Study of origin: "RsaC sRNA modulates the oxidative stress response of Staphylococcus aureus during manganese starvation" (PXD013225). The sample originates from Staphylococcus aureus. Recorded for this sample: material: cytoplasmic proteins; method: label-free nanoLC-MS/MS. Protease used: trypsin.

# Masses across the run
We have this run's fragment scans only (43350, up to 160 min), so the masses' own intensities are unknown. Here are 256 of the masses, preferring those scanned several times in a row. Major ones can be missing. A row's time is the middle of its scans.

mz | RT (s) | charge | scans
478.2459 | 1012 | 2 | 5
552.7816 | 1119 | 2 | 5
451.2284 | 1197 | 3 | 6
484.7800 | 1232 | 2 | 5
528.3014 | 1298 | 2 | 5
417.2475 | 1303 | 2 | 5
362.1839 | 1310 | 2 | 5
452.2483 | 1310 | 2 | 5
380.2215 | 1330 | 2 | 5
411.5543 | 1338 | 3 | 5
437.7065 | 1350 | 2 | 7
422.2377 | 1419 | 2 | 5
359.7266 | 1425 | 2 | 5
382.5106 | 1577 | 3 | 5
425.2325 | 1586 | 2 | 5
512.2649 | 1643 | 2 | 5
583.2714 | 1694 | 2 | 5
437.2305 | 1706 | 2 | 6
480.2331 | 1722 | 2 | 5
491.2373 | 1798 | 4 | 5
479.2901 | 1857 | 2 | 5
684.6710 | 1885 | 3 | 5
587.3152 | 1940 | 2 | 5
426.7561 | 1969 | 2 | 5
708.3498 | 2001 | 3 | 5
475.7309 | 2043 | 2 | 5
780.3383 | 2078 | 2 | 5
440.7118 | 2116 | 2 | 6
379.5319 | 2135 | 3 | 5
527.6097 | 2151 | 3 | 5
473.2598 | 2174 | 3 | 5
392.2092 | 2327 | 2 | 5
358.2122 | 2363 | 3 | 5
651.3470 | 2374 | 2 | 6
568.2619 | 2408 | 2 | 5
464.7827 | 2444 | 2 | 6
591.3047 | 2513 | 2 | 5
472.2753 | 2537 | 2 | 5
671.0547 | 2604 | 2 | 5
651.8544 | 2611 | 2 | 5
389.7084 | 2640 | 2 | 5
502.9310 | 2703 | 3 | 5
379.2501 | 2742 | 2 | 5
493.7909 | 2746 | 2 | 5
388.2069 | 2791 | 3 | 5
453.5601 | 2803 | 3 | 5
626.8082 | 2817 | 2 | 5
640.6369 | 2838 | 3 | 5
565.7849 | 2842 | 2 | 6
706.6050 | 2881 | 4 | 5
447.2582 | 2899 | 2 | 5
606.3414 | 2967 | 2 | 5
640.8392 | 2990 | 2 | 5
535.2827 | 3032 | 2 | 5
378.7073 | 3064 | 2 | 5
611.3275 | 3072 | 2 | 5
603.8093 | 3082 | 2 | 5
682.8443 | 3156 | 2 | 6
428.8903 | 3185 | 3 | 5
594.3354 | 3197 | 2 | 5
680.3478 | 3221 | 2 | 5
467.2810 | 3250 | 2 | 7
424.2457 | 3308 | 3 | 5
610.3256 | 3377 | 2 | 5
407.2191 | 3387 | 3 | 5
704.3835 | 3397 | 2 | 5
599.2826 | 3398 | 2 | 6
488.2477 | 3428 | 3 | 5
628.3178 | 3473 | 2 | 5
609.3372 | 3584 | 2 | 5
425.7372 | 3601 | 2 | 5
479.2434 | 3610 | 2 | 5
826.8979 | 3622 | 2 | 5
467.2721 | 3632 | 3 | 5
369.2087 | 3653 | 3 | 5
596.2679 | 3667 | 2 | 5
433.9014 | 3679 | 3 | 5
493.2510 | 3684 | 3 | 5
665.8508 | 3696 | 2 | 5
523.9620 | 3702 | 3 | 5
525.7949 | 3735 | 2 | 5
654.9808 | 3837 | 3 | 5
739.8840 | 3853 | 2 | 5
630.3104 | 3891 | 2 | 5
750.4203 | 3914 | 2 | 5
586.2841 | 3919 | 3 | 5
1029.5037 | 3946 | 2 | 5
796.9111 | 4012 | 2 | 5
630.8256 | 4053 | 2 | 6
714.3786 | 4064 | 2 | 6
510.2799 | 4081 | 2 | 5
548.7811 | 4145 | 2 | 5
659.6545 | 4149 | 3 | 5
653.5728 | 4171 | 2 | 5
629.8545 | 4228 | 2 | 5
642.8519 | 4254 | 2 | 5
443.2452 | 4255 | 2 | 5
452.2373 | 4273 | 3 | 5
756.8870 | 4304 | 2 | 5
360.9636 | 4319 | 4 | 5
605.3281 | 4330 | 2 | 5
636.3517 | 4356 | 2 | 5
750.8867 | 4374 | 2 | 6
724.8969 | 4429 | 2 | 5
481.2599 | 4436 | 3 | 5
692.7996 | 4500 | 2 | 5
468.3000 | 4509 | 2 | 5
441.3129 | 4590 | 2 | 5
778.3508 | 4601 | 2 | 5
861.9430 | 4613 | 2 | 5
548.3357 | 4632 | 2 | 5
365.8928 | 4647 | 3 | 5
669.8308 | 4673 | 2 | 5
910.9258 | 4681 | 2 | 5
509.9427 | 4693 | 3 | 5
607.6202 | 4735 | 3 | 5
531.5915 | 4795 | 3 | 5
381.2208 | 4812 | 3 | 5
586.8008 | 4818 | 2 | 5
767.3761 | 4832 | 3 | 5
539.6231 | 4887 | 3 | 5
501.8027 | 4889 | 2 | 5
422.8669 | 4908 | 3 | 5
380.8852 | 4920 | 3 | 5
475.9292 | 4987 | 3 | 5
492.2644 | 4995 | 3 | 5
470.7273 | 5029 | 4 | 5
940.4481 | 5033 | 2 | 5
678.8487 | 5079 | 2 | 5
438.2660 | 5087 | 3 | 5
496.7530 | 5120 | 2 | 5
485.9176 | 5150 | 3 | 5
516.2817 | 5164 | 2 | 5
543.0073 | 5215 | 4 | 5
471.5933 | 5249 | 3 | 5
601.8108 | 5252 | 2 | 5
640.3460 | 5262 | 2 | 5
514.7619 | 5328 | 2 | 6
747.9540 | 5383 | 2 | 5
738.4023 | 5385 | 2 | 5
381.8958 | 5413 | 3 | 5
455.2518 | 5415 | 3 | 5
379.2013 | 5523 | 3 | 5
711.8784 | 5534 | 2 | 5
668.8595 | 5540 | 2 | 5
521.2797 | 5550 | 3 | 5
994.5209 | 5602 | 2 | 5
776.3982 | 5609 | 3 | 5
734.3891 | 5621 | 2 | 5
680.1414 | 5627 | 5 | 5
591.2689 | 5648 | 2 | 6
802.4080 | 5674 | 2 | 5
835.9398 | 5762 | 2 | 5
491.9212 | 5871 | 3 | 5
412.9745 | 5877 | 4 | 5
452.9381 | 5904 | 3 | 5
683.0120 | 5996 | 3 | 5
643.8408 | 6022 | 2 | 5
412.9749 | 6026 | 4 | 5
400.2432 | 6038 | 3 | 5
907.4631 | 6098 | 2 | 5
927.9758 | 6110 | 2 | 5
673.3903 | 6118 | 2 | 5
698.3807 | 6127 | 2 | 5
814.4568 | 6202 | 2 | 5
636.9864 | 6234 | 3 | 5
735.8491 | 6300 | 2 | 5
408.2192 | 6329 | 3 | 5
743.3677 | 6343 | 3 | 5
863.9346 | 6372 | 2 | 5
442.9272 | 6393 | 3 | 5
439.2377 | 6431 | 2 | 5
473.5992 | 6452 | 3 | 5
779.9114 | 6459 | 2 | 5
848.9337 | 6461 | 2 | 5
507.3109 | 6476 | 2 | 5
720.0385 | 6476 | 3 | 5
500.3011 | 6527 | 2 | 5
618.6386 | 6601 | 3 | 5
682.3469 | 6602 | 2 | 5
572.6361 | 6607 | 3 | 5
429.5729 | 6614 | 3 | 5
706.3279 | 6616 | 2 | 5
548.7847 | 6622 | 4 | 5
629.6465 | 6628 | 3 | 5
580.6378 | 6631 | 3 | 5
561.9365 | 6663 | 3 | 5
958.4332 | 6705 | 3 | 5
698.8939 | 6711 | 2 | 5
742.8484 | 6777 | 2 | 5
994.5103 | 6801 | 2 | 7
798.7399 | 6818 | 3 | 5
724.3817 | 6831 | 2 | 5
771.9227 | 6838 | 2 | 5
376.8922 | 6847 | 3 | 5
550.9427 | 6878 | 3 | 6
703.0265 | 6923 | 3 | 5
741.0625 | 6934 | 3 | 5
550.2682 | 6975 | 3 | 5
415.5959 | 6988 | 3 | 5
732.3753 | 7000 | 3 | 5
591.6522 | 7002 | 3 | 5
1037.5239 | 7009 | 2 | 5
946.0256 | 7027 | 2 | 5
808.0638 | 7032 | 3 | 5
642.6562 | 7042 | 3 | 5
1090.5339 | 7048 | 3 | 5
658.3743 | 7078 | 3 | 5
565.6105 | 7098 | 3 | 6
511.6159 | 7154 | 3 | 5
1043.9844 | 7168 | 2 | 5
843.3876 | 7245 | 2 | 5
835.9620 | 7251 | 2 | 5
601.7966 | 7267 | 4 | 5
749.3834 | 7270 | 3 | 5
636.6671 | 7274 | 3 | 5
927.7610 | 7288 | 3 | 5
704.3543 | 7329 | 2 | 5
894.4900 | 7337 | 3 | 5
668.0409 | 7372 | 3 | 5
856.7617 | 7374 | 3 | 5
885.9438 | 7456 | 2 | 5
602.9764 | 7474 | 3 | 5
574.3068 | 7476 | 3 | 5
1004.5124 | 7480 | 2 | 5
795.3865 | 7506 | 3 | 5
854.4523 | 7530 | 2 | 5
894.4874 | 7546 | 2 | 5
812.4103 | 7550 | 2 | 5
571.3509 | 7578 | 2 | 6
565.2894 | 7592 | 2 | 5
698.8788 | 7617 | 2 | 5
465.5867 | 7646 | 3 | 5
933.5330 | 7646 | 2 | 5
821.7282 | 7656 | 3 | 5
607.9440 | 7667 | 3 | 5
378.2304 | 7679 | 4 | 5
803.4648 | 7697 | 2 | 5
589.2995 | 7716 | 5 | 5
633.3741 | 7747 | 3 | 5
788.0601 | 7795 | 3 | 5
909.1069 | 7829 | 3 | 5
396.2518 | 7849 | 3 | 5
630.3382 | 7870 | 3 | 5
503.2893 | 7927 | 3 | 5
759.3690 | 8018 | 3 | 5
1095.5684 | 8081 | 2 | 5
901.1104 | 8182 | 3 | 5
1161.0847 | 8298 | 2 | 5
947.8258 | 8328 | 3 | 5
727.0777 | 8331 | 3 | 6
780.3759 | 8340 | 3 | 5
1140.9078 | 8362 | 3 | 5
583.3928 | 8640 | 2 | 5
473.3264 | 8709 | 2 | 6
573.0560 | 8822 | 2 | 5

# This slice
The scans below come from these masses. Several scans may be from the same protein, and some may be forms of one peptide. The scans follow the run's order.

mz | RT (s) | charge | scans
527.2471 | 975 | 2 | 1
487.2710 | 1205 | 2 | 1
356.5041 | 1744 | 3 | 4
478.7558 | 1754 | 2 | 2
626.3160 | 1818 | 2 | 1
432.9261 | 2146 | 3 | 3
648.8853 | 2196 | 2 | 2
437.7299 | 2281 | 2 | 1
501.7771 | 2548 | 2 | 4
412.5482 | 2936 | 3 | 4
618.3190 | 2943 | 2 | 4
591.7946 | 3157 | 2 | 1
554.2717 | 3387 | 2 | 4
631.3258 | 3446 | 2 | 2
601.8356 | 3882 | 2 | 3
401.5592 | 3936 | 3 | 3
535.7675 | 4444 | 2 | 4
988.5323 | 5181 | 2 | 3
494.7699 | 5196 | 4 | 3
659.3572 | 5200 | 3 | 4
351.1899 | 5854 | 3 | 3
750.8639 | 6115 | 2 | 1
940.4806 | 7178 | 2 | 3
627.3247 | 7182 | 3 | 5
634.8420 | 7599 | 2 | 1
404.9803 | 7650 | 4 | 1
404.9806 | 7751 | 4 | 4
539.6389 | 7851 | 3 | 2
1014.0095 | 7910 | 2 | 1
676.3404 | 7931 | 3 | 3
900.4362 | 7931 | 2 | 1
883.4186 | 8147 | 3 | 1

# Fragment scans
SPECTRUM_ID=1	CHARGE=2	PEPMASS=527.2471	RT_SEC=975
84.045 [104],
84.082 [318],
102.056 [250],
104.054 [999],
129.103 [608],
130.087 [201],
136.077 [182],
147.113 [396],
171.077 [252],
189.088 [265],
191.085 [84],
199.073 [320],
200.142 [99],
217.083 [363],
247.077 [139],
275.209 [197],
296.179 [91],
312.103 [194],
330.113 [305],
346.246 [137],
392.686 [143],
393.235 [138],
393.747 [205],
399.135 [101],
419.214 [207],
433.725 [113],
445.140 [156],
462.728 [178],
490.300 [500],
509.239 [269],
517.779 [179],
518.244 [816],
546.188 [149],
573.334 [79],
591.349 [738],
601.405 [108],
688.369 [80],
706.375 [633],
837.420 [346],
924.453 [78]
Matches:
1. ESMDTGSAKK (prob. 0.99)
Protein: Foldase protein PrsA (prsA, P60747)
Assigned peaks: imm(E-H2O) at 84.045, imm(K-NH3) at 84.082, a1 at 102.056, imm(M) at 104.054, y1-H2O at 129.103, y1-NH3 at 130.087, y1 at 147.113, a2 at 189.088, b2-H2O at 199.073, internal-AK at 200.142, b2 at 217.083, internal-MD at 247.077, y2 at 275.209, y6++ at 296.179, b3-H2O at 330.113, y3 at 346.246, y8++ at 419.214, b4-H2O at 445.140, y9++ at 462.728, y5 at 490.300, parent-H2O++ at 518.244, b5-H2O at 546.188, y6-H2O at 573.334, y6 at 591.349, y7-H2O at 688.369, y7 at 706.375, y8 at 837.420, y9 at 924.453

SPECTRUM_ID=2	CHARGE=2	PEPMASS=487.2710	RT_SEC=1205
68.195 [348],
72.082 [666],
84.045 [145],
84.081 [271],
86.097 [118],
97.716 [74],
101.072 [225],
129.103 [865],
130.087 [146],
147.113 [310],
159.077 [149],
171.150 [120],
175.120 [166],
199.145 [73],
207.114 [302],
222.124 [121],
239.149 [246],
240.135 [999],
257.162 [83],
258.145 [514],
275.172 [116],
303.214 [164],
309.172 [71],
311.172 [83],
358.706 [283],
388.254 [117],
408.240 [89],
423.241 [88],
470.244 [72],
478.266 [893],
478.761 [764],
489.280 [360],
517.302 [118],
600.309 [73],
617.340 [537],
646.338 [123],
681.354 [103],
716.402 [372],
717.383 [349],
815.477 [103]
Matches:
1. QKAEEIQK (prob. 0.99)
Protein: Foldase protein PrsA (prsA, P60747)
Assigned peaks: imm(E-H2O) at 84.045, imm(K-NH3) at 84.081, imm(L/I) at 86.097, a1 at 101.072, y1-H2O at 129.103, y1-NH3 at 130.087, y1 at 147.113, b2-H2O at 239.149, b2-NH3 at 240.135, b2 at 257.162, y2-NH3 at 258.145, y2 at 275.172, b3-NH3 at 311.172, y3 at 388.254, y7++ at 423.241, parent-H2O++ at 478.266, parent-NH3++ at 478.761, y4 at 517.302, y5 at 646.338, b6-H2O at 681.354, y6 at 717.383
Apparently also in the isolation window: GTVVQGEKR (2+), giving b2 at 159.077, y1 at 175.120, y2 at 303.214, y4 at 489.280, y5 at 617.340, y6 at 716.402, y7 at 815.477

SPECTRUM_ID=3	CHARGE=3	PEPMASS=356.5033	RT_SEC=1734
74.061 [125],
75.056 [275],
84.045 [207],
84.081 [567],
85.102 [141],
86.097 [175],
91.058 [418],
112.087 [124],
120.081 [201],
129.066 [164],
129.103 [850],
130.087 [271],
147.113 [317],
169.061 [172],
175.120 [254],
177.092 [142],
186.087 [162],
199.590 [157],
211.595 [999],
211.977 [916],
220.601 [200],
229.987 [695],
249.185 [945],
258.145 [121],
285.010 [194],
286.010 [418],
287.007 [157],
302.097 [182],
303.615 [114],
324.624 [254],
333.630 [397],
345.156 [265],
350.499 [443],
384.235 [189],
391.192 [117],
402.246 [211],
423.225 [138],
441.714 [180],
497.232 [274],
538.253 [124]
Matches:
1. GQTDKDFEK (prob. 0.90)
Protein: Foldase protein PrsA (prsA, P60747)
Assigned peaks: y1++ at 74.061, imm(E-H2O) at 84.045, imm(K-NH3) at 84.081, imm(F) at 120.081, y1-H2O at 129.103, y1-NH3 at 130.087, y1 at 147.113, b2-NH3 at 169.061, b2 at 186.087, y2-H2O at 258.145, parent-H2O+++ at 350.499, y6++ at 391.192, y3 at 423.225, y7++ at 441.714, y8-NH3++ at 497.232, y4 at 538.253

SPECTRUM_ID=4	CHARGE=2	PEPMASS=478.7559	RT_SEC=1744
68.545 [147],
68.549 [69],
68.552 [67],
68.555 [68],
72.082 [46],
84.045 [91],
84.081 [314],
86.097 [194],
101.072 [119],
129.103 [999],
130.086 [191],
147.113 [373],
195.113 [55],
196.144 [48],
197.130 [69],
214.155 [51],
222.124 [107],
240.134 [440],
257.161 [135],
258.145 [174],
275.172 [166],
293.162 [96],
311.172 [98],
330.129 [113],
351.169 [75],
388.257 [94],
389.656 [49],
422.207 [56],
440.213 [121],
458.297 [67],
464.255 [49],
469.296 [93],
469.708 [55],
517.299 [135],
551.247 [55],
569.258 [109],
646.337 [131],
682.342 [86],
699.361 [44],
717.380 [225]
Relative to scan 2, this peptide measures about 17.03 Da lighter. Recurring here: that scan's y1, y2, y3, y4, y5 and y6. Shifted by that mass: that scan's b2 to 240.134.
Matches:
1. (-17.03)-QKAEEIQK (prob. 0.99)
Protein: Foldase protein PrsA (prsA, P60747)
Assigned peaks: a1 at 84.045, imm(K-NH3) at 84.081, imm(L/I) at 86.097, imm(Q) at 101.072, y1-H2O at 129.103, y1-NH3 at 130.086, y1 at 147.113, b2-H2O at 222.124, b2 at 240.134, y2-H2O at 257.161, y2-NH3 at 258.145, y2 at 275.172, b3-H2O at 293.162, b3 at 311.172, internal-AEE at 330.129, y3 at 388.257, b4-H2O at 422.207, b4 at 440.213, y4 at 517.299, b5-H2O at 551.247, b5 at 569.258, y5 at 646.337, b6 at 682.342, y6 at 717.380

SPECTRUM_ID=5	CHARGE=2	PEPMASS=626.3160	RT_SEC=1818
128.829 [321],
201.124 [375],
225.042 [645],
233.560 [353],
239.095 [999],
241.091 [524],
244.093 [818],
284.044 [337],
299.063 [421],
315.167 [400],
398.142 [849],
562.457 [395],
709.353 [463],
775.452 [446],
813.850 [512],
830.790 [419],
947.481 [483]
Matches:
1. AGDVTVADTM(+15.99)KK (prob. 0.60)
2. other (prob. 0.40)
Protein: Foldase protein PrsA (prsA, P60747), if the peptide is right
Assigned peaks: b3 at 244.093, y6 at 709.353

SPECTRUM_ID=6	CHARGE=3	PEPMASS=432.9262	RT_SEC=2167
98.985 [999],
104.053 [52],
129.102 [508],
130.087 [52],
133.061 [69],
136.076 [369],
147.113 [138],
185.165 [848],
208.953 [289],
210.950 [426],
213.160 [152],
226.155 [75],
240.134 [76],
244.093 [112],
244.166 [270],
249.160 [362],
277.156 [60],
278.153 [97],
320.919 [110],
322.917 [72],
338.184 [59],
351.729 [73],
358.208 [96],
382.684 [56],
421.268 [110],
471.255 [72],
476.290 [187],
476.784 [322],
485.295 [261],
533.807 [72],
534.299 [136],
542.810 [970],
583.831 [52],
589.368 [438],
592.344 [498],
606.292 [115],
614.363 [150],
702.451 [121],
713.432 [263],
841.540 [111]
Matches:
1. LVDQKVQKNPK (prob. 0.99)
Protein: Foldase protein PrsA (prsA, P60747)
Assigned peaks: y1-H2O at 129.102, y1-NH3 at 130.087, y1 at 147.113, a2 at 185.165, b2 at 213.160, y2-H2O at 226.155, internal-DQ at 244.093, y2 at 244.166, y3 at 358.208, y7++ at 421.268, internal-VDQK at 471.255, y8-NH3++ at 476.784, y8++ at 485.295, y9-H2O++ at 533.807, y9-NH3++ at 534.299, y9++ at 542.810, y10-NH3++ at 583.831, y10++ at 592.344, y5 at 614.363, y6 at 713.432

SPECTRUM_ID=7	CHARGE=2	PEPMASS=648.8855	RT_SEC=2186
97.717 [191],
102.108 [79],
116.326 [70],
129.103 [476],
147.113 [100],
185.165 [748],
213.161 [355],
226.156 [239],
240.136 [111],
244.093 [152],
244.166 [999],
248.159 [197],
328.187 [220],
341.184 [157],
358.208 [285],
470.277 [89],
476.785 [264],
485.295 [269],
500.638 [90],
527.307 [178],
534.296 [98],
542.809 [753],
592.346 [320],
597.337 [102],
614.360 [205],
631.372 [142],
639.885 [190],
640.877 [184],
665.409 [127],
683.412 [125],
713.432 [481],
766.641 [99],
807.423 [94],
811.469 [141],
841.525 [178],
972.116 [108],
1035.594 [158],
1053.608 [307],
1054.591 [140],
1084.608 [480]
Same neutral mass as scan 6, at another charge and at about the same time. Recurring here: that scan's y1, y2, y3, y5, y6, y8++, y9++ and y10++.
Matches:
1. LVDQKVQKNPK (prob. 0.99)
Protein: Foldase protein PrsA (prsA, P60747)
Assigned peaks: y1-H2O at 129.103, y1 at 147.113, a2 at 185.165, b2 at 213.161, y2-H2O at 226.156, internal-DQ at 244.093, y2 at 244.166, b3 at 328.187, y3-NH3 at 341.184, y3 at 358.208, y8-NH3++ at 476.785, y8++ at 485.295, b9++ at 527.307, y9-NH3++ at 534.296, y9++ at 542.809, y10++ at 592.346, y5-NH3 at 597.337, y5 at 614.360, parent-H2O++ at 639.885, b6 at 683.412, y6 at 713.432, b7 at 811.469, y7 at 841.525, b9-H2O at 1035.594, b9 at 1053.608, y9 at 1084.608

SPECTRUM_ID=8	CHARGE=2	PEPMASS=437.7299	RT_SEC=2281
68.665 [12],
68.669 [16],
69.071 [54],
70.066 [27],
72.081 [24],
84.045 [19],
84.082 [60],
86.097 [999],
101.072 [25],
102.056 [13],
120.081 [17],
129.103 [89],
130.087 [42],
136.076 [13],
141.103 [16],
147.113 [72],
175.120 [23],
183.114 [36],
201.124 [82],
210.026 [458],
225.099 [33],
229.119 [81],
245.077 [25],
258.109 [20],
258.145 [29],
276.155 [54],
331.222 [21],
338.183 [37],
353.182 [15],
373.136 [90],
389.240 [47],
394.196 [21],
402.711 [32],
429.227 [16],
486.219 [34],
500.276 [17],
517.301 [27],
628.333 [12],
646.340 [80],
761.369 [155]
Matches:
1. IDEQIEK (prob. 0.99)
Protein: Foldase protein PrsA (prsA, P60747)
Assigned peaks: imm(E-H2O) at 84.045, imm(K-NH3) at 84.082, imm(L/I) at 86.097, imm(Q) at 101.072, imm(E) at 102.056, y1-H2O at 129.103, y1-NH3 at 130.087, y1 at 147.113, a2 at 201.124, b2 at 229.119, internal-DE at 245.077, internal-EQ at 258.109, y2-H2O at 258.145, y2 at 276.155, internal-DEQ at 373.136, y3 at 389.240, b4 at 486.219, y4-NH3 at 500.276, y4 at 517.301, y5-H2O at 628.333, y5 at 646.340, y6 at 761.369

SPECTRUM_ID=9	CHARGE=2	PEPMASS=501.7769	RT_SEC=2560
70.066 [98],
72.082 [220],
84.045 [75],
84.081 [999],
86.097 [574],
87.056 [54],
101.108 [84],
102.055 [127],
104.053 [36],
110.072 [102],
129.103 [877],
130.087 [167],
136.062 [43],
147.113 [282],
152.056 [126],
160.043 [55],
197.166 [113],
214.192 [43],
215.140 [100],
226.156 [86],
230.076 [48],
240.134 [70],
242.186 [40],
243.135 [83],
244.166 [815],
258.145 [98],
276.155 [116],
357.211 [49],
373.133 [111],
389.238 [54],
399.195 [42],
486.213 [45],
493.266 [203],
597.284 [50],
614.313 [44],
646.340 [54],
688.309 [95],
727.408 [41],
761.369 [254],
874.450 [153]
Against scan 8, this peptide measures about 128.09 Da heavier. Recurring here: scan 8's y1, y2, y3, y5 and y6. Moved by the same mass: that scan's b2 to 357.211 (b3 here), b4 to 614.313 (b5 here).
Matches:
1. KIDEQIEK (prob. 0.99)
Protein: Foldase protein PrsA (prsA, P60747)
Assigned peaks: imm(E-H2O) at 84.045, imm(K-NH3) at 84.081, imm(L/I) at 86.097, a1 at 101.108, imm(E) at 102.055, y1-H2O at 129.103, y1-NH3 at 130.087, y1 at 147.113, a2 at 214.192, b2 at 242.186, y2-H2O at 258.145, y2 at 276.155, b3 at 357.211, internal-DEQ at 373.133, y3 at 389.238, parent-NH3++ at 493.266, b5-NH3 at 597.284, b5 at 614.313, y5 at 646.340, y6 at 761.369, y7 at 874.450

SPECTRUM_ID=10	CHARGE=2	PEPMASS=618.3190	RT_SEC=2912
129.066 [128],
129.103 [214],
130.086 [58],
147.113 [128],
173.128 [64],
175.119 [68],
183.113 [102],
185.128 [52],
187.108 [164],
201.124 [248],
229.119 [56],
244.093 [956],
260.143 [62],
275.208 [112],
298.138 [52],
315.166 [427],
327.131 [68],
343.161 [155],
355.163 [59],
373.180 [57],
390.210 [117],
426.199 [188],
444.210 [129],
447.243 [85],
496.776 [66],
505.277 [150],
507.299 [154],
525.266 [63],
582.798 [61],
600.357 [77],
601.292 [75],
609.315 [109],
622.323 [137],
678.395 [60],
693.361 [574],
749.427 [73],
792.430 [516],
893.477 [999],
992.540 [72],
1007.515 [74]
Matches:
1. AGDVTVADTMKK (prob. 0.99)
Protein: Foldase protein PrsA (prsA, P60747)
Assigned peaks: b2 at 129.066, y1-H2O at 129.103, y1-NH3 at 130.086, y1 at 147.113, internal-VT-CO at 173.128, internal-VT-H2O at 183.113, internal-VT at 201.124, b3 at 244.093, internal-MK at 260.143, y2 at 275.208, a4 at 315.166, b4 at 343.161, b5-H2O at 426.199, b5 at 444.210, y8++ at 447.243, y9++ at 496.776, y4 at 507.299, b6-H2O at 525.266, y11++ at 582.798, parent-H2O++ at 609.315, y5 at 622.323, y6 at 693.361, y7 at 792.430, y8 at 893.477, y9 at 992.540

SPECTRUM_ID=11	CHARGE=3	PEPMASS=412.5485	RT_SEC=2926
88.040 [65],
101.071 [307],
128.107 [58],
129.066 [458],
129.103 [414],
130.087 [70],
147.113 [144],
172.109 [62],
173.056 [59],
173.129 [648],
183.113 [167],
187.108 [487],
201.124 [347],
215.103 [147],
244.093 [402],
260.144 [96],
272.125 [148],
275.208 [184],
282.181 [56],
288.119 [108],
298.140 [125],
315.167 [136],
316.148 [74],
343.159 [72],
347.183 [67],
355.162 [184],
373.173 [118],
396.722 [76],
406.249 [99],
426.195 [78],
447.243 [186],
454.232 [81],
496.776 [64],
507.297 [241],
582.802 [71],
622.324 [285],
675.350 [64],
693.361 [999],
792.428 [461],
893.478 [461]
Same neutral mass as scan 10, in a different charge state and at about the same time. Shared peaks include scan 10's y4, y5, y6, y7, y8, y8++, y9++ and y11++.
Matches:
1. AGDVTVADTMKK (prob. 0.99)
Protein: Foldase protein PrsA (prsA, P60747)
Assigned peaks: imm(D) at 88.040, a2 at 101.071, b2 at 129.066, y1-H2O at 129.103, y1-NH3 at 130.087, y1 at 147.113, internal-GD at 173.056, internal-VT-CO at 173.129, internal-VT-H2O at 183.113, internal-DV-CO at 187.108, internal-VT at 201.124, internal-DV at 215.103, b3 at 244.093, internal-MK at 260.144, internal-GDV at 272.125, y2 at 275.208, internal-ADT at 288.119, internal-DVT-H2O at 298.140, a4 at 315.167, internal-DVT at 316.148, b4 at 343.159, y6++ at 347.183, internal-GDVT at 373.173, y7++ at 396.722, y3 at 406.249, b5-H2O at 426.195, y8++ at 447.243, y9++ at 496.776, y4 at 507.297, y11++ at 582.802, y5 at 622.324, y6-H2O at 675.350, y6 at 693.361, y7 at 792.428, y8 at 893.478

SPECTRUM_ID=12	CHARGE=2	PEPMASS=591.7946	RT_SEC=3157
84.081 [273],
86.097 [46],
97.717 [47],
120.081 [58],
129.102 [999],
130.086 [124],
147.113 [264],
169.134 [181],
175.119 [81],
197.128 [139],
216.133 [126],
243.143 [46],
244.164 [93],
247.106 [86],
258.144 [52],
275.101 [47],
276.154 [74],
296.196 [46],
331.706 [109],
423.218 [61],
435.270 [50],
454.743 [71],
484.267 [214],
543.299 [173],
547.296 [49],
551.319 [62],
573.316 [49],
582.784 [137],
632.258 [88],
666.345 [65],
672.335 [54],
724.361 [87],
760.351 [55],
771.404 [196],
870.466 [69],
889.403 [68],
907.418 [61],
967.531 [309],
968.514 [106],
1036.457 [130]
Matches:
1. (-17.03)-QYGGKDKFEK (prob. 0.99)
Protein: Foldase protein PrsA (prsA, P60747)
Assigned peaks: imm(K-NH3) at 84.081, imm(F) at 120.081, y1-H2O at 129.102, y1-NH3 at 130.086, y1 at 147.113, internal-GGK at 243.143, a2 at 247.106, y2-H2O at 258.144, b2 at 275.101, y2 at 276.154, y3 at 423.218, y8++ at 454.743, y4 at 551.319, parent-H2O++ at 582.784, b6 at 632.258, y5 at 666.345, b7 at 760.351, b8-H2O at 889.403, b8 at 907.418, b9 at 1036.457

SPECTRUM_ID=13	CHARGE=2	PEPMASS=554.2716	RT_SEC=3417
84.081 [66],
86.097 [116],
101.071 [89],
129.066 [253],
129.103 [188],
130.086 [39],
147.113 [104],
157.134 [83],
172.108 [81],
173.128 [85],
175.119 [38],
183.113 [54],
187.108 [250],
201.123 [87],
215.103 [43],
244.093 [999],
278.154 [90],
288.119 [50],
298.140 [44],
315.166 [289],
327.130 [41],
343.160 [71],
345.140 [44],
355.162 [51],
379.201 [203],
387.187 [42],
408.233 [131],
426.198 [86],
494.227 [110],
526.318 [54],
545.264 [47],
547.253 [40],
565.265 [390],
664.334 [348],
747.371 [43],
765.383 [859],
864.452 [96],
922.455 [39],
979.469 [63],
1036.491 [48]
Compared with scan 10, the neutral mass is about 128.09 Da lighter. The peaks in common include scan 10's b2, b3, b4 and y1. Shifted by that mass: scan 10's y4 to 379.201 (y3 here), y5 to 494.227 (y4 here), y6 to 565.265 (y5 here), y7 to 664.334 (y6 here), y8 to 765.383 (y7 here).
Matches:
1. AGDVTVADTMK (prob. 0.99)
Protein: Foldase protein PrsA (prsA, P60747)
Assigned peaks: imm(K-NH3) at 84.081, a2 at 101.071, b2 at 129.066, y1-H2O at 129.103, y1-NH3 at 130.086, y1 at 147.113, internal-VT-CO at 173.128, internal-VT-H2O at 183.113, internal-DV-CO at 187.108, internal-VT at 201.123, internal-DV at 215.103, b3 at 244.093, y2 at 278.154, internal-ADT at 288.119, a4 at 315.166, b4 at 343.160, y3 at 379.201, internal-TVAD at 387.187, b5-H2O at 426.198, y4 at 494.227, parent-H2O++ at 545.264, y5-H2O at 547.253, y5 at 565.265, y6 at 664.334, y7-H2O at 747.371, y7 at 765.383, y8 at 864.452, y9 at 979.469, y10 at 1036.491

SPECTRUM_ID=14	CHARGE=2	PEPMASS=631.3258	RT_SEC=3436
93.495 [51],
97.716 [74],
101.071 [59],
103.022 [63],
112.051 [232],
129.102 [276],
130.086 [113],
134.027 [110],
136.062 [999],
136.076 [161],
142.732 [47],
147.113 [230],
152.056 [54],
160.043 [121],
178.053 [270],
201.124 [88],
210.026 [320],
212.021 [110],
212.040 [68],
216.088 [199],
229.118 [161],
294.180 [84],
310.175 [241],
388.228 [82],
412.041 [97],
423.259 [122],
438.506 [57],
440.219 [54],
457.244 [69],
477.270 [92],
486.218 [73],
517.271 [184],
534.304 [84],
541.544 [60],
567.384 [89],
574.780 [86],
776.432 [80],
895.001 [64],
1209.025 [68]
Relative to scan 8, this peptide measures about 387.19 Da heavier. Shared peaks include scan 8's b2, b4 and y1. Shifted by that mass: scan 8's y3 to 776.432 (y6 here).
Matches:
1. IDEQIEKMQK (prob. 0.90)
Protein: Foldase protein PrsA (prsA, P60747)
Assigned peaks: imm(Q) at 101.071, y1-H2O at 129.102, y1-NH3 at 130.086, y1 at 147.113, a2 at 201.124, b2 at 229.118, b4 at 486.218, y8++ at 517.271, y4 at 534.304, y9++ at 574.780, y6 at 776.432

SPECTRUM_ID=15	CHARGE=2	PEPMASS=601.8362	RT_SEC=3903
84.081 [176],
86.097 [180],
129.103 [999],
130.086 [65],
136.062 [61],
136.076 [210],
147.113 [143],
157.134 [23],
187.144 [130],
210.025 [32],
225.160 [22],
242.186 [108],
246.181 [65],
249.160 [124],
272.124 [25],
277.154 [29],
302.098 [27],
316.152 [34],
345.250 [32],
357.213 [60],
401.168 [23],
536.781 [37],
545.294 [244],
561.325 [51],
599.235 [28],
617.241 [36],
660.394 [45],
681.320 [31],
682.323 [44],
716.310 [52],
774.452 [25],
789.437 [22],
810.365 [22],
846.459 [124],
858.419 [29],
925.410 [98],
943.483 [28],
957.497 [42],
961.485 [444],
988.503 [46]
Matches:
1. LKDGEVSEVVK (prob. 0.99)
Protein: Foldase protein PrsA (prsA, P60747)
Assigned peaks: imm(K-NH3) at 84.081, imm(L/I) at 86.097, y1-H2O at 129.103, y1-NH3 at 130.086, y1 at 147.113, b2-NH3 at 225.160, b2 at 242.186, y2 at 246.181, internal-DGE at 302.098, internal-EVS at 316.152, y3 at 345.250, b3 at 357.213, internal-DGEV at 401.168, y10-NH3++ at 536.781, y10++ at 545.294, y5 at 561.325, y6 at 660.394, y7 at 789.437, y8 at 846.459, b8 at 858.419, y9-H2O at 943.483, b9 at 957.497, y9 at 961.485

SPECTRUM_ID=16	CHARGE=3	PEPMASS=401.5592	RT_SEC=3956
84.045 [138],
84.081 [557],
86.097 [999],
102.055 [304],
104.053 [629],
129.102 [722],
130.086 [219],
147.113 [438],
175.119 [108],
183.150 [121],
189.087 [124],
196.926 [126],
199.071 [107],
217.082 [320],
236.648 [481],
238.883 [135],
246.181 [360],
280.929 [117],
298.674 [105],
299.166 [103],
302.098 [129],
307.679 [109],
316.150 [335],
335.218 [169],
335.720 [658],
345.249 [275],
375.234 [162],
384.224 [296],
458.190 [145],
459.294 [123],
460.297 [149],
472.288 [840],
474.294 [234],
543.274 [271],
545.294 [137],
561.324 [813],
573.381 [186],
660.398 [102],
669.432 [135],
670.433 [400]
The same neutral mass as scan 15, in a different charge state. The peaks in common include that scan's y1, y2, y3, y5, y6 and y10++.
Matches:
1. LKDGEVSEVVK (prob. 0.99)
Protein: Foldase protein PrsA (prsA, P60747)
Assigned peaks: imm(E-H2O) at 84.045, imm(K-NH3) at 84.081, imm(L/I) at 86.097, imm(E) at 102.055, y1-H2O at 129.102, y1-NH3 at 130.086, y1 at 147.113, y2 at 246.181, internal-DGE at 302.098, internal-EVS at 316.150, y3 at 345.249, y4 at 474.294, b5 at 543.274, y10++ at 545.294, y5 at 561.324, y6 at 660.398

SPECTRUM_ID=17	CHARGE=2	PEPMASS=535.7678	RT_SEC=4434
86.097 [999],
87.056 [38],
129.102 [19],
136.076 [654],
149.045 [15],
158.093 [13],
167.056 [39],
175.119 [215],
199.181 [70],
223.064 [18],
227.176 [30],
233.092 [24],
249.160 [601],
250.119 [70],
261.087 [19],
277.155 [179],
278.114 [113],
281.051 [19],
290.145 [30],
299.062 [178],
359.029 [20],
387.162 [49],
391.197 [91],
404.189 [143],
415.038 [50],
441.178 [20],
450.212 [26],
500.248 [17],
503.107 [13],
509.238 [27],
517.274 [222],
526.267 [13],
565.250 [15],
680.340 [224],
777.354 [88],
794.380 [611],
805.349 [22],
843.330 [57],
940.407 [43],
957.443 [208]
Matches:
1. IYNYINDR (prob. 0.99)
Protein: Bacterial non-heme ferritin (ftnA, Q99SZ3)
Assigned peaks: imm(L/I) at 86.097, imm(N) at 87.056, imm(Y) at 136.076, y1-NH3 at 158.093, y1 at 175.119, a2 at 249.160, internal-YN-CO at 250.119, b2 at 277.155, internal-YN at 278.114, y2 at 290.145, y3-NH3 at 387.162, b3 at 391.197, y3 at 404.189, internal-YNY at 441.178, y4-NH3 at 500.248, y4 at 517.274, y5 at 680.340, y6-NH3 at 777.354, y6 at 794.380, y7 at 957.443

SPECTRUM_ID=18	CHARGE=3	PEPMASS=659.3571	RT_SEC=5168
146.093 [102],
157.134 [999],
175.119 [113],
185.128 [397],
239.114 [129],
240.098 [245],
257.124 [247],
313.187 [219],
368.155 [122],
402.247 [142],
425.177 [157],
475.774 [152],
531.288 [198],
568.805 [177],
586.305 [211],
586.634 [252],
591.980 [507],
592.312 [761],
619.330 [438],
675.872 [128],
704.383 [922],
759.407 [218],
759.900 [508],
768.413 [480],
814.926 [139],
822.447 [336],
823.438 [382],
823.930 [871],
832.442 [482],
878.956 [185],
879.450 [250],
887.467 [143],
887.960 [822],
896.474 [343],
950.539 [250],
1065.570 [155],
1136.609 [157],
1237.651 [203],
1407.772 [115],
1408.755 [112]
Matches:
1. ALQQQGLTADKYKENLR (prob. 0.99)
Protein: Foldase protein PrsA (prsA, P60747)
Assigned peaks: a2 at 157.134, y1 at 175.119, b2 at 185.128, internal-QQ at 257.124, b3 at 313.187, y3 at 402.247, y7++ at 475.774, y4 at 531.288, y9++ at 568.805, y10++ at 619.330, y11++ at 675.872, y12++ at 704.383, y13-H2O++ at 759.407, y13-NH3++ at 759.900, y13++ at 768.413, y6 at 822.447, b8-NH3 at 823.438, y14-NH3++ at 823.930, y14++ at 832.442, y15-H2O++ at 887.467, y15-NH3++ at 887.960, y15++ at 896.474, y7 at 950.539, y8 at 1065.570, y9 at 1136.609, y10 at 1237.651, y12 at 1407.772

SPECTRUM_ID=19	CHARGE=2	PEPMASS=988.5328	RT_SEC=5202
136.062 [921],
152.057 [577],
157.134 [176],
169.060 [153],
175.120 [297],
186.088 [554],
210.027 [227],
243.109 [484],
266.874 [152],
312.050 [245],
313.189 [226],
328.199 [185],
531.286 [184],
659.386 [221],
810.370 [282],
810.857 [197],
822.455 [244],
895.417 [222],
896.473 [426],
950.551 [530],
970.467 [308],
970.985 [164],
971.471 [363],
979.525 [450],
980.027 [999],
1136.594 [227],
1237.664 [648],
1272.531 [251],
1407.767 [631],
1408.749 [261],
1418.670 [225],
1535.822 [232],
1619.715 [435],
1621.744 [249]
Same neutral mass as scan 18, at another charge. Recurring here: that scan's b3, y1, y4, y6, y7, y10, y12 and y15++.
Matches:
1. ALQQQGLTADKYKENLR (prob. 0.99)
Protein: Foldase protein PrsA (prsA, P60747)
Assigned peaks: a2 at 157.134, y1 at 175.120, internal-QG at 186.088, b3 at 313.189, y4 at 531.286, y5 at 659.386, y6 at 822.455, y15++ at 896.473, y7 at 950.551, parent-H2O++ at 979.525, parent-NH3++ at 980.027, y10 at 1237.664, y12 at 1407.767, y13 at 1535.822

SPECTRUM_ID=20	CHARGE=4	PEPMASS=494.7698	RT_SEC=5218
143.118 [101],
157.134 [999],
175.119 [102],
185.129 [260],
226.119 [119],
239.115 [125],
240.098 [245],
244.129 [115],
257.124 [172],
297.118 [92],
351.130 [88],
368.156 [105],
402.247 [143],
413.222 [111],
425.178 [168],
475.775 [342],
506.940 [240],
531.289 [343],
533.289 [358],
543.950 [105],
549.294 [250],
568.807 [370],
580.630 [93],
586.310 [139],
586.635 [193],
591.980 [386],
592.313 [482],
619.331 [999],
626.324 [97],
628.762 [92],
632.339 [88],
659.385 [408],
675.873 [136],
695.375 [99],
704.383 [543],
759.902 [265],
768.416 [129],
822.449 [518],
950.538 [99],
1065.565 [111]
Same neutral mass as scan 18, at another charge. The peaks in common include scan 18's y7, y7++, y8, y9++, y10++, y11++, y12++ and y13++.
Matches:
1. ALQQQGLTADKYKENLR (prob. 0.99)
Protein: Foldase protein PrsA (prsA, P60747)
Assigned peaks: a2 at 157.134, y1 at 175.119, b2 at 185.129, internal-DK at 244.129, internal-QQ at 257.124, y3 at 402.247, y10+++ at 413.222, y7++ at 475.775, y4 at 531.289, y8++ at 533.289, y9++ at 568.807, y10++ at 619.331, b6 at 626.324, y5 at 659.385, y11++ at 675.873, y12-H2O++ at 695.375, y12++ at 704.383, y13-NH3++ at 759.902, y13++ at 768.416, y6 at 822.449, y7 at 950.538, y8 at 1065.565

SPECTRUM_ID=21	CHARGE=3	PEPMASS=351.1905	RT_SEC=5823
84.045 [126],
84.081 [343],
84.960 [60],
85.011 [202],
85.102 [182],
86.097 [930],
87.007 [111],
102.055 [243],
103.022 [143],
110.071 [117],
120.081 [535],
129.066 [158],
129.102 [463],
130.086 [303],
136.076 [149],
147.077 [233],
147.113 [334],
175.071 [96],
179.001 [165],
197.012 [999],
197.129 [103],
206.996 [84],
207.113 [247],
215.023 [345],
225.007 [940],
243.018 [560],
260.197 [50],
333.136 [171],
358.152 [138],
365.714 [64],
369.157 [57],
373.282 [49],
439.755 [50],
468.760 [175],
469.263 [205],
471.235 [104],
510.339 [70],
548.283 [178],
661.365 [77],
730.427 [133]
Matches:
1. SSFGYHIIK (prob. 0.99)
Protein: Foldase protein PrsA (prsA, P60747)
Assigned peaks: imm(K-NH3) at 84.081, imm(L/I) at 86.097, imm(H) at 110.071, imm(F) at 120.081, y1-H2O at 129.102, y1-NH3 at 130.086, imm(Y) at 136.076, a2 at 147.077, y1 at 147.113, b2 at 175.071, y2 at 260.197, internal-GYH at 358.152, y6++ at 365.714, y3 at 373.282, internal-GYHI at 471.235, y4 at 510.339, y6 at 730.427

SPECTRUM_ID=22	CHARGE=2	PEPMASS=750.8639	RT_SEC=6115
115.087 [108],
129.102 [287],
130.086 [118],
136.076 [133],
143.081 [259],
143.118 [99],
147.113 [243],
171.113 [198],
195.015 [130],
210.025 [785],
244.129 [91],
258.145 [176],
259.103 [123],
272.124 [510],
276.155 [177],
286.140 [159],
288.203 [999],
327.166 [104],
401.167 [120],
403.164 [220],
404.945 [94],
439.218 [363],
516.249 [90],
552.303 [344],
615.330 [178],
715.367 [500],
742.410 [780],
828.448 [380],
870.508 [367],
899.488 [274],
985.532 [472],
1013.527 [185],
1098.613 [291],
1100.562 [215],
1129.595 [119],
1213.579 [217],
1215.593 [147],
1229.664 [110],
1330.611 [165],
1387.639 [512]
Matches:
1. IGDDSNALYLYEK (prob. 0.99)
Protein: Bacterial non-heme ferritin (ftnA, Q99SZ3)
Assigned peaks: y1-H2O at 129.102, y1-NH3 at 130.086, imm(Y) at 136.076, a2 at 143.118, y1 at 147.113, b2 at 171.113, a3 at 258.145, y2 at 276.155, b3 at 286.140, b4 at 401.167, y3 at 439.218, y4 at 552.303, y5 at 715.367, y6 at 828.448, y7 at 899.488, y8 at 1013.527, y9 at 1100.562, y10 at 1215.593, y11 at 1330.611, y12 at 1387.639
Apparently also in the isolation window: AAEMLDKPIEDLR (2+), giving b2 at 143.081, b3 at 272.124, y2 at 288.203, b4 at 403.164, b5 at 516.249, y6 at 742.410, y7 at 870.508, y8 at 985.532, y9 at 1098.613, b11 at 1213.579, y10 at 1229.664

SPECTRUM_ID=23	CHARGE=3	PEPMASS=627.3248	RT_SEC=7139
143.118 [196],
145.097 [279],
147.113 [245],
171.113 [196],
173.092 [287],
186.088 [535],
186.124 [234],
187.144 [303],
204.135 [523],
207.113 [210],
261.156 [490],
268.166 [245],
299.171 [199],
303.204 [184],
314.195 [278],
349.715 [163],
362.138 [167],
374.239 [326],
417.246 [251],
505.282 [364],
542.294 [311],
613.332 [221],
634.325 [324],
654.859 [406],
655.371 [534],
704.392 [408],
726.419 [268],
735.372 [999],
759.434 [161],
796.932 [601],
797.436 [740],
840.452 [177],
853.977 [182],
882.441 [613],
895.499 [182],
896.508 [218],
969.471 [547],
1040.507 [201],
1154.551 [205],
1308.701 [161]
Matches:
1. IGKDQIANASFTEMLNK (prob. 0.99)
Protein: Foldase protein PrsA (prsA, P60747)
Assigned peaks: a2 at 143.118, y1 at 147.113, b2 at 171.113, internal-AN at 186.088, internal-GK at 186.124, y2 at 261.156, internal-IAN at 299.171, internal-TEM at 362.138, y3 at 374.239, y4 at 505.282, b5 at 542.294, y5 at 634.325, b7 at 726.419, y6 at 735.372, b8 at 840.452, y7 at 882.441, y8 at 969.471, y9 at 1040.507, y10 at 1154.551

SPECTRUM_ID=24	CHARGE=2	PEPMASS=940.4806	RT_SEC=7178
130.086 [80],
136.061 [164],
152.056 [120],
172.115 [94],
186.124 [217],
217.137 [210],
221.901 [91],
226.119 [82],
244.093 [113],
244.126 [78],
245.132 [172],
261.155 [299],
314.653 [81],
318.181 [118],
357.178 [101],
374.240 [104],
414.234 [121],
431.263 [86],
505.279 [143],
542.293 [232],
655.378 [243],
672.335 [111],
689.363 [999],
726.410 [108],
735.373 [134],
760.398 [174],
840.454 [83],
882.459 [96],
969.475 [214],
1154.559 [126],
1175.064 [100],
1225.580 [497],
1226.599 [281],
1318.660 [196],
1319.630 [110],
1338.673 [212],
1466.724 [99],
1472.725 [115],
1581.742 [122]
Same neutral mass as scan 23, in a different charge state. Shared peaks include that scan's b7, b8, y2, y3, y4, y6, y8 and y10.
Matches:
1. IGKDQIANASFTEMLNK (prob. 0.99)
Protein: Foldase protein PrsA (prsA, P60747)
Assigned peaks: y1-NH3 at 130.086, internal-GK at 186.124, internal-ML-CO at 217.137, internal-DQ at 244.093, y2-NH3 at 244.126, internal-ML at 245.132, y2 at 261.155, internal-DQI at 357.178, y3 at 374.240, b4 at 414.234, y4 at 505.279, b5 at 542.293, b6 at 655.378, b7 at 726.410, y6 at 735.373, b8 at 840.454, y8 at 969.475, y10 at 1154.559, y11 at 1225.580, y12 at 1338.673, y13 at 1466.724, y14 at 1581.742

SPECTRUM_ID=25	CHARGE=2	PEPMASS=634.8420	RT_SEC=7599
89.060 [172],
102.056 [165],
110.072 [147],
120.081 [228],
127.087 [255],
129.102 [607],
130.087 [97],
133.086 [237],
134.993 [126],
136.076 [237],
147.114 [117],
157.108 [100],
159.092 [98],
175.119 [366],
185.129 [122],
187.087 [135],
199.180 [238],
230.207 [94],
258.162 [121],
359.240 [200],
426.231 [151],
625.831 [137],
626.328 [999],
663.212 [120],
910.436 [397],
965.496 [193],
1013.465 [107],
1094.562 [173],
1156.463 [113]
Matches:
1. RFYNLSEIAR (prob. 0.55)
2. other (prob. 0.45)
Protein: Bacterial non-heme ferritin (ftnA, Q99SZ3), if the peptide is right
Assigned peaks: imm(E) at 102.056, imm(F) at 120.081, imm(Y) at 136.076, y1-H2O at 157.108, y1 at 175.119, internal-IA at 185.129, y3 at 359.240, parent-H2O++ at 625.831, parent-NH3++ at 626.328, b7 at 910.436, y8 at 965.496, b9 at 1094.562

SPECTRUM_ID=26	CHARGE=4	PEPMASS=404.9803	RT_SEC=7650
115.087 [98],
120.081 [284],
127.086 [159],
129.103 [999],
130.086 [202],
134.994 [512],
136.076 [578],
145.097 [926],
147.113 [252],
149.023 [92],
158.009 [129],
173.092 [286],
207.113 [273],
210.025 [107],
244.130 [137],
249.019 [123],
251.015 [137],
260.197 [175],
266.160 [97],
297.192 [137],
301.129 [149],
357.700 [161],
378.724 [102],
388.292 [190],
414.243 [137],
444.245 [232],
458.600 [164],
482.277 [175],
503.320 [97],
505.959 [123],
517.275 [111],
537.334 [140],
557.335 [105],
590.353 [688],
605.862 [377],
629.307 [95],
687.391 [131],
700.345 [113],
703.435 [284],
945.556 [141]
Matches:
1. TAAYHKELLSDKIK (prob. 0.99)
Protein: Foldase protein PrsA (prsA, P60747)
Assigned peaks: y1-H2O at 129.103, y1-NH3 at 130.086, imm(Y) at 136.076, a2 at 145.097, y1 at 147.113, b2 at 173.092, b3 at 244.130, y2 at 260.197, internal-HK at 266.160, internal-YH at 301.129, y3 at 388.292, internal-LSDK at 444.245, y11+++ at 458.600, y12+++ at 482.277, y4 at 503.320, y13+++ at 505.959, y9++ at 537.334, y5 at 590.353, y10++ at 605.862, y11++ at 687.391, y6 at 703.435, y8 at 945.556

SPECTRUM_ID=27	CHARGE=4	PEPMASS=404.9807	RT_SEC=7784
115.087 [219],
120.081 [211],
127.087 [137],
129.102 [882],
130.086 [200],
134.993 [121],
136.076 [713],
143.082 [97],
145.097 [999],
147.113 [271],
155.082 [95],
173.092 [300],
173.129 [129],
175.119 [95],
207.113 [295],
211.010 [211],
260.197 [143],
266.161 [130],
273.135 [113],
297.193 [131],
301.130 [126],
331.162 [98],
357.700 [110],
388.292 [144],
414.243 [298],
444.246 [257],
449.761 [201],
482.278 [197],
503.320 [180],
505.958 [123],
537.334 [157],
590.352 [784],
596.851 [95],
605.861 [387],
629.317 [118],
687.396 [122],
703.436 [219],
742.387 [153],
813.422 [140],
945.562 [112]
Same precursor as scan 26, but 2 min later. The peaks in common include that scan's y5, y6, y8, y9++, y10++, y11++, y12+++ and y13+++.
Matches:
1. TAAYHKELLSDKIK (prob. 0.99)
Protein: Foldase protein PrsA (prsA, P60747)
Assigned peaks: internal-AA-CO at 115.087, y1-H2O at 129.102, y1-NH3 at 130.086, imm(Y) at 136.076, internal-AA at 143.082, a2 at 145.097, y1 at 147.113, b2-H2O at 155.082, b2 at 173.092, y2 at 260.197, internal-HK at 266.161, internal-YH-CO at 273.135, internal-YH at 301.130, internal-SDK at 331.162, y3 at 388.292, internal-LSDK at 444.246, y12+++ at 482.278, y4 at 503.320, y13+++ at 505.958, y9++ at 537.334, y5 at 590.352, y10-H2O++ at 596.851, y10++ at 605.861, y11++ at 687.396, y6 at 703.436, y8 at 945.562

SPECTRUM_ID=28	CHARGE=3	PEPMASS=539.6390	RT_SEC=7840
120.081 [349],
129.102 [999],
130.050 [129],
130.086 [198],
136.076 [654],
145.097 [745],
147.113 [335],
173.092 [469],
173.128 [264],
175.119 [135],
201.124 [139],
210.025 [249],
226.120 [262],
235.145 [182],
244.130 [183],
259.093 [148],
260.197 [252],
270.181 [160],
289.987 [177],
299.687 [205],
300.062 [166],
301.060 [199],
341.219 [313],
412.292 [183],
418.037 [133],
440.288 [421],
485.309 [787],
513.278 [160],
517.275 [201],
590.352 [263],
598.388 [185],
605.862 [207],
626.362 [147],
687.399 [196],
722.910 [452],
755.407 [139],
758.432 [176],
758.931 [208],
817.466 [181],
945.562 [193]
The same neutral mass as scan 27, at another charge. The peaks in common include scan 27's b2, y1, y2, y5, y8, y10++ and y11++.
Matches:
1. TAAYHKELLSDKIK (prob. 0.99)
Protein: Foldase protein PrsA (prsA, P60747)
Assigned peaks: y1-H2O at 129.102, y1-NH3 at 130.086, imm(Y) at 136.076, a2 at 145.097, y1 at 147.113, b2 at 173.092, internal-LS-CO at 173.128, internal-LS at 201.124, b3-H2O at 226.120, b3 at 244.130, y2 at 260.197, y4-H2O at 485.309, y5 at 590.352, y10++ at 605.862, y11++ at 687.399, y12++ at 722.910, y13++ at 758.432, y13++ isotope at 758.931, y8 at 945.562

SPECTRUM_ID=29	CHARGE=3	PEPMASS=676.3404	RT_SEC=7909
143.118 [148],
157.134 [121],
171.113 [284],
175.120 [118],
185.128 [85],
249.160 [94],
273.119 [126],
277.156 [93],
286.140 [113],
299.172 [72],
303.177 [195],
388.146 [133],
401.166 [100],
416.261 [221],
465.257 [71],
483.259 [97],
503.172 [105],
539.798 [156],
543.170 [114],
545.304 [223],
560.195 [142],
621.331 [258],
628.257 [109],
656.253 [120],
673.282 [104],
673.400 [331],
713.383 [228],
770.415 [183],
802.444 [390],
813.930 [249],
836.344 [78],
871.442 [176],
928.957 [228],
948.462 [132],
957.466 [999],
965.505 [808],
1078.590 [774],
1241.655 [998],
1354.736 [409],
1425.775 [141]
Relative to scan 22, this peptide measures about 526.29 Da heavier. The peaks in common include that scan's b2, b3 and b4. Moved by the same mass: scan 22's y1 to 673.400 (y6 here), y2 to 802.444 (y7 here), y3 to 965.505 (y8 here), y4 to 1078.590 (y9 here), y5 to 1241.655 (y10 here).
Matches:
1. IGDDSNALYLYEKELGAR (prob. 0.99)
Protein: Bacterial non-heme ferritin (ftnA, Q99SZ3)
Assigned peaks: a2 at 143.118, internal-AL-CO at 157.134, b2 at 171.113, y1 at 175.120, internal-AL at 185.128, internal-LY-CO at 249.160, internal-SNA at 273.119, internal-LY at 277.156, b3 at 286.140, internal-NAL at 299.172, y3 at 303.177, internal-DSNA at 388.146, b4 at 401.166, y4 at 416.261, y8++ at 483.259, y9++ at 539.798, y5 at 545.304, y10++ at 621.331, b7-NH3 at 656.253, b7 at 673.282, y6 at 673.400, y13++ at 770.415, y7 at 802.444, y14++ at 813.930, y15++ at 871.442, y16++ at 928.957, y17++ at 957.466, y8 at 965.505, y9 at 1078.590, y10 at 1241.655, y11 at 1354.736, y12 at 1425.775

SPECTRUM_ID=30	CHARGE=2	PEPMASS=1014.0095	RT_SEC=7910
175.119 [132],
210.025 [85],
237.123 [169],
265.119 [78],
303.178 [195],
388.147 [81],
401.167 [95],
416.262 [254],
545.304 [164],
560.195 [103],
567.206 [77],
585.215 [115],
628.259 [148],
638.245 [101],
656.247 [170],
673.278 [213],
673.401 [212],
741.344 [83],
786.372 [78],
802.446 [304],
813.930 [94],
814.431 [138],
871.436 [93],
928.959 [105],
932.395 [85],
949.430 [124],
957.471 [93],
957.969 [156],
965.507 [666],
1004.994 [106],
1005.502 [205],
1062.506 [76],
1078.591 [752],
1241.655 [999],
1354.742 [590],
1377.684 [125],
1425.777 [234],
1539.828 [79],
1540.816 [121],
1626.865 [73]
Same neutral mass as scan 29, at another charge and at about the same time. The peaks in common include scan 29's y9, y10, y11, y12, y14++, y15++, y16++ and y17++.
Matches:
1. IGDDSNALYLYEKELGAR (prob. 0.99)
Protein: Bacterial non-heme ferritin (ftnA, Q99SZ3)
Assigned peaks: y1 at 175.119, y3 at 303.178, internal-DSNA at 388.147, b4 at 401.167, y4 at 416.262, y5 at 545.304, b6-NH3 at 585.215, b7-NH3 at 656.247, b7 at 673.278, y6 at 673.401, b8 at 786.372, y7 at 802.446, y14++ at 813.930, y14++ isotope at 814.431, y15++ at 871.436, y16++ at 928.959, b9-NH3 at 932.395, b9 at 949.430, y17++ at 957.471, y17++ isotope at 957.969, y8 at 965.507, parent-H2O++ at 1004.994, parent-NH3++ at 1005.502, b10 at 1062.506, y9 at 1078.591, y10 at 1241.655, y11 at 1354.742, y12 at 1425.777, y13 at 1539.828, y14 at 1626.865

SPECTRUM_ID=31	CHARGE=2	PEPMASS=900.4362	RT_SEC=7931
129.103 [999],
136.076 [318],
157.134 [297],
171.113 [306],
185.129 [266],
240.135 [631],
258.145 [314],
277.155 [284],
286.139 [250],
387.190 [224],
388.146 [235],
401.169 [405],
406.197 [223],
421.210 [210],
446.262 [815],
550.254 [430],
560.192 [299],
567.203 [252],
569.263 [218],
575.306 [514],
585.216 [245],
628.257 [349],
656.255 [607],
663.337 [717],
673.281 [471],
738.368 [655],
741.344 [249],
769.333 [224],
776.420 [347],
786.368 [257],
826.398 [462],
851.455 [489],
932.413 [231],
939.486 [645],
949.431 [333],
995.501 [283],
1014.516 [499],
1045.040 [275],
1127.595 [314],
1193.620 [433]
Compared with scan 29, this peptide measures about 227.14 Da lighter. Recurring here: scan 29's b2, b3, b4 and b7. Moved by the same mass: that scan's y6 to 446.262 (y4 here), y7 to 575.306 (y5 here), y8 to 738.368 (y6 here), y9 to 851.455 (y7 here), y10 to 1014.516 (y8 here).
Matches:
1. IGDDSNALYLYEKELG (prob. 0.99)
Protein: Bacterial non-heme ferritin (ftnA, Q99SZ3)
Assigned peaks: imm(Y) at 136.076, internal-AL-CO at 157.134, b2 at 171.113, internal-AL at 185.129, a3 at 258.145, internal-LY at 277.155, b3 at 286.139, internal-EKE at 387.190, internal-DSNA at 388.146, b4 at 401.169, internal-LYE at 406.197, internal-YEK at 421.210, y4 at 446.262, internal-YEKE at 550.254, internal-YLYE at 569.263, y5 at 575.306, b6-NH3 at 585.216, b7-NH3 at 656.255, b7 at 673.281, y6 at 738.368, b8-NH3 at 769.333, b8 at 786.368, y7 at 851.455, b9 at 949.431, y8 at 1014.516, y9 at 1127.595

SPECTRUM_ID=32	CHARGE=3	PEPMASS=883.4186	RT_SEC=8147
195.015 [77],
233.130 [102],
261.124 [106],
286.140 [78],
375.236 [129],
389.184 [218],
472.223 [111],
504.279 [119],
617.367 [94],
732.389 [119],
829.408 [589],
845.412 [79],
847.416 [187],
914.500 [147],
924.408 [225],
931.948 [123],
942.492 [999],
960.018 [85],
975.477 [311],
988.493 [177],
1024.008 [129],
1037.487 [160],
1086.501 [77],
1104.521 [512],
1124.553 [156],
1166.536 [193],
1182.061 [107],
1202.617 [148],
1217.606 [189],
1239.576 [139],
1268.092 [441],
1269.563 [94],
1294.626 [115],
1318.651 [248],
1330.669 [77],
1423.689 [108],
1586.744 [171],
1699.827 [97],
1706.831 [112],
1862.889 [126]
Relative to scan 30, the neutral mass is about 621.23 Da heavier. Shifted by that mass: scan 30's y3 to 924.408 (y8 here), y4 to 1037.487 (y9 here), y5 to 1166.536 (y10 here), y6 to 1294.626 (y11 here), y7 to 1423.689 (y12 here).
Matches:
1. IGDDSNALYLYEKELGARTFDEE (prob. 0.99)
Protein: Bacterial non-heme ferritin (ftnA, Q99SZ3)
Assigned peaks: b3 at 286.140, y8 at 924.408, y15++ at 931.948, y16++ at 988.493, y17++ at 1024.008, y9 at 1037.487, y19++ at 1124.553, y10 at 1166.536, y20++ at 1182.061, y21++ at 1239.576, y22++ at 1268.092, y11 at 1294.626, y12 at 1423.689, y13 at 1586.744, y14 at 1699.827, b15-H2O at 1706.831, y15 at 1862.889

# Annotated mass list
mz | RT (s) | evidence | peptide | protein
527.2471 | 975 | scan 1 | ESMDTGSAKK | prsA
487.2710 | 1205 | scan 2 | QKAEEIQK | prsA
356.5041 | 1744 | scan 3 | GQTDKDFEK | prsA
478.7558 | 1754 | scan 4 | (-17.03)-QKAEEIQK | prsA
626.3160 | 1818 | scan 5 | AGDVTVADTM(+15.99)KK (uncertain) | prsA, if the peptide is right
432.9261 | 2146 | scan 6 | LVDQKVQKNPK | prsA
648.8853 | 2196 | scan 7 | LVDQKVQKNPK | prsA
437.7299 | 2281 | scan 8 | IDEQIEK | prsA
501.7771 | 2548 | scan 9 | KIDEQIEK | prsA
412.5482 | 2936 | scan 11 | AGDVTVADTMKK | prsA
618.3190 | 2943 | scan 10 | AGDVTVADTMKK | prsA
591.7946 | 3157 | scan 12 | (-17.03)-QYGGKDKFEK | prsA
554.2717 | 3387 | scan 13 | AGDVTVADTMK | prsA
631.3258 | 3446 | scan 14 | IDEQIEKMQK | prsA
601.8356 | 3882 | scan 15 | LKDGEVSEVVK | prsA
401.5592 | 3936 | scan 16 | LKDGEVSEVVK | prsA
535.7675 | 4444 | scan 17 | IYNYINDR | ftnA
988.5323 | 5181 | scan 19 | ALQQQGLTADKYKENLR | prsA
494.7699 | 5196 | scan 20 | ALQQQGLTADKYKENLR | prsA
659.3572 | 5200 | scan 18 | ALQQQGLTADKYKENLR | prsA
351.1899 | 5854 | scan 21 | SSFGYHIIK | prsA
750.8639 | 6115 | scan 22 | IGDDSNALYLYEK | ftnA
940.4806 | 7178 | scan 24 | IGKDQIANASFTEMLNK | prsA
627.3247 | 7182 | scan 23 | IGKDQIANASFTEMLNK | prsA
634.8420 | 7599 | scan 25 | RFYNLSEIAR (uncertain) | ftnA, if the peptide is right
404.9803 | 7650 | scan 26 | TAAYHKELLSDKIK | prsA
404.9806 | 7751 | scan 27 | TAAYHKELLSDKIK | prsA
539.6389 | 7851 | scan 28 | TAAYHKELLSDKIK | prsA
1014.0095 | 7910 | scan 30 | IGDDSNALYLYEKELGAR | ftnA
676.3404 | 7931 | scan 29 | IGDDSNALYLYEKELGAR | ftnA
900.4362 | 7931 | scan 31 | IGDDSNALYLYEKELG | ftnA
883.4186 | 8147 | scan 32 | IGDDSNALYLYEKELGARTFDEE | ftnA

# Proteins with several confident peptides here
- Scans 1, 2, 3, 4, 6, 7, 8, 9, 10, 11, 12, 13, 14, 15, 16, 18, 19, 20, 21, 23, 24, 26, 27 and 28: 15 peptides of Foldase protein PrsA (prsA, P60747). These scans cover residues 38-66, 80-131, 168-175, 191-200, 210-218, 223-242 and 260-270 of its 320 residues. Scan 5 may belong here too.
- Scans 17, 22, 29, 30, 31 and 32: 5 peptides of Bacterial non-heme ferritin (ftnA, Q99SZ3). These scans cover residues 57-64 and 144-166 of its 166 residues. Scan 25 may belong here too.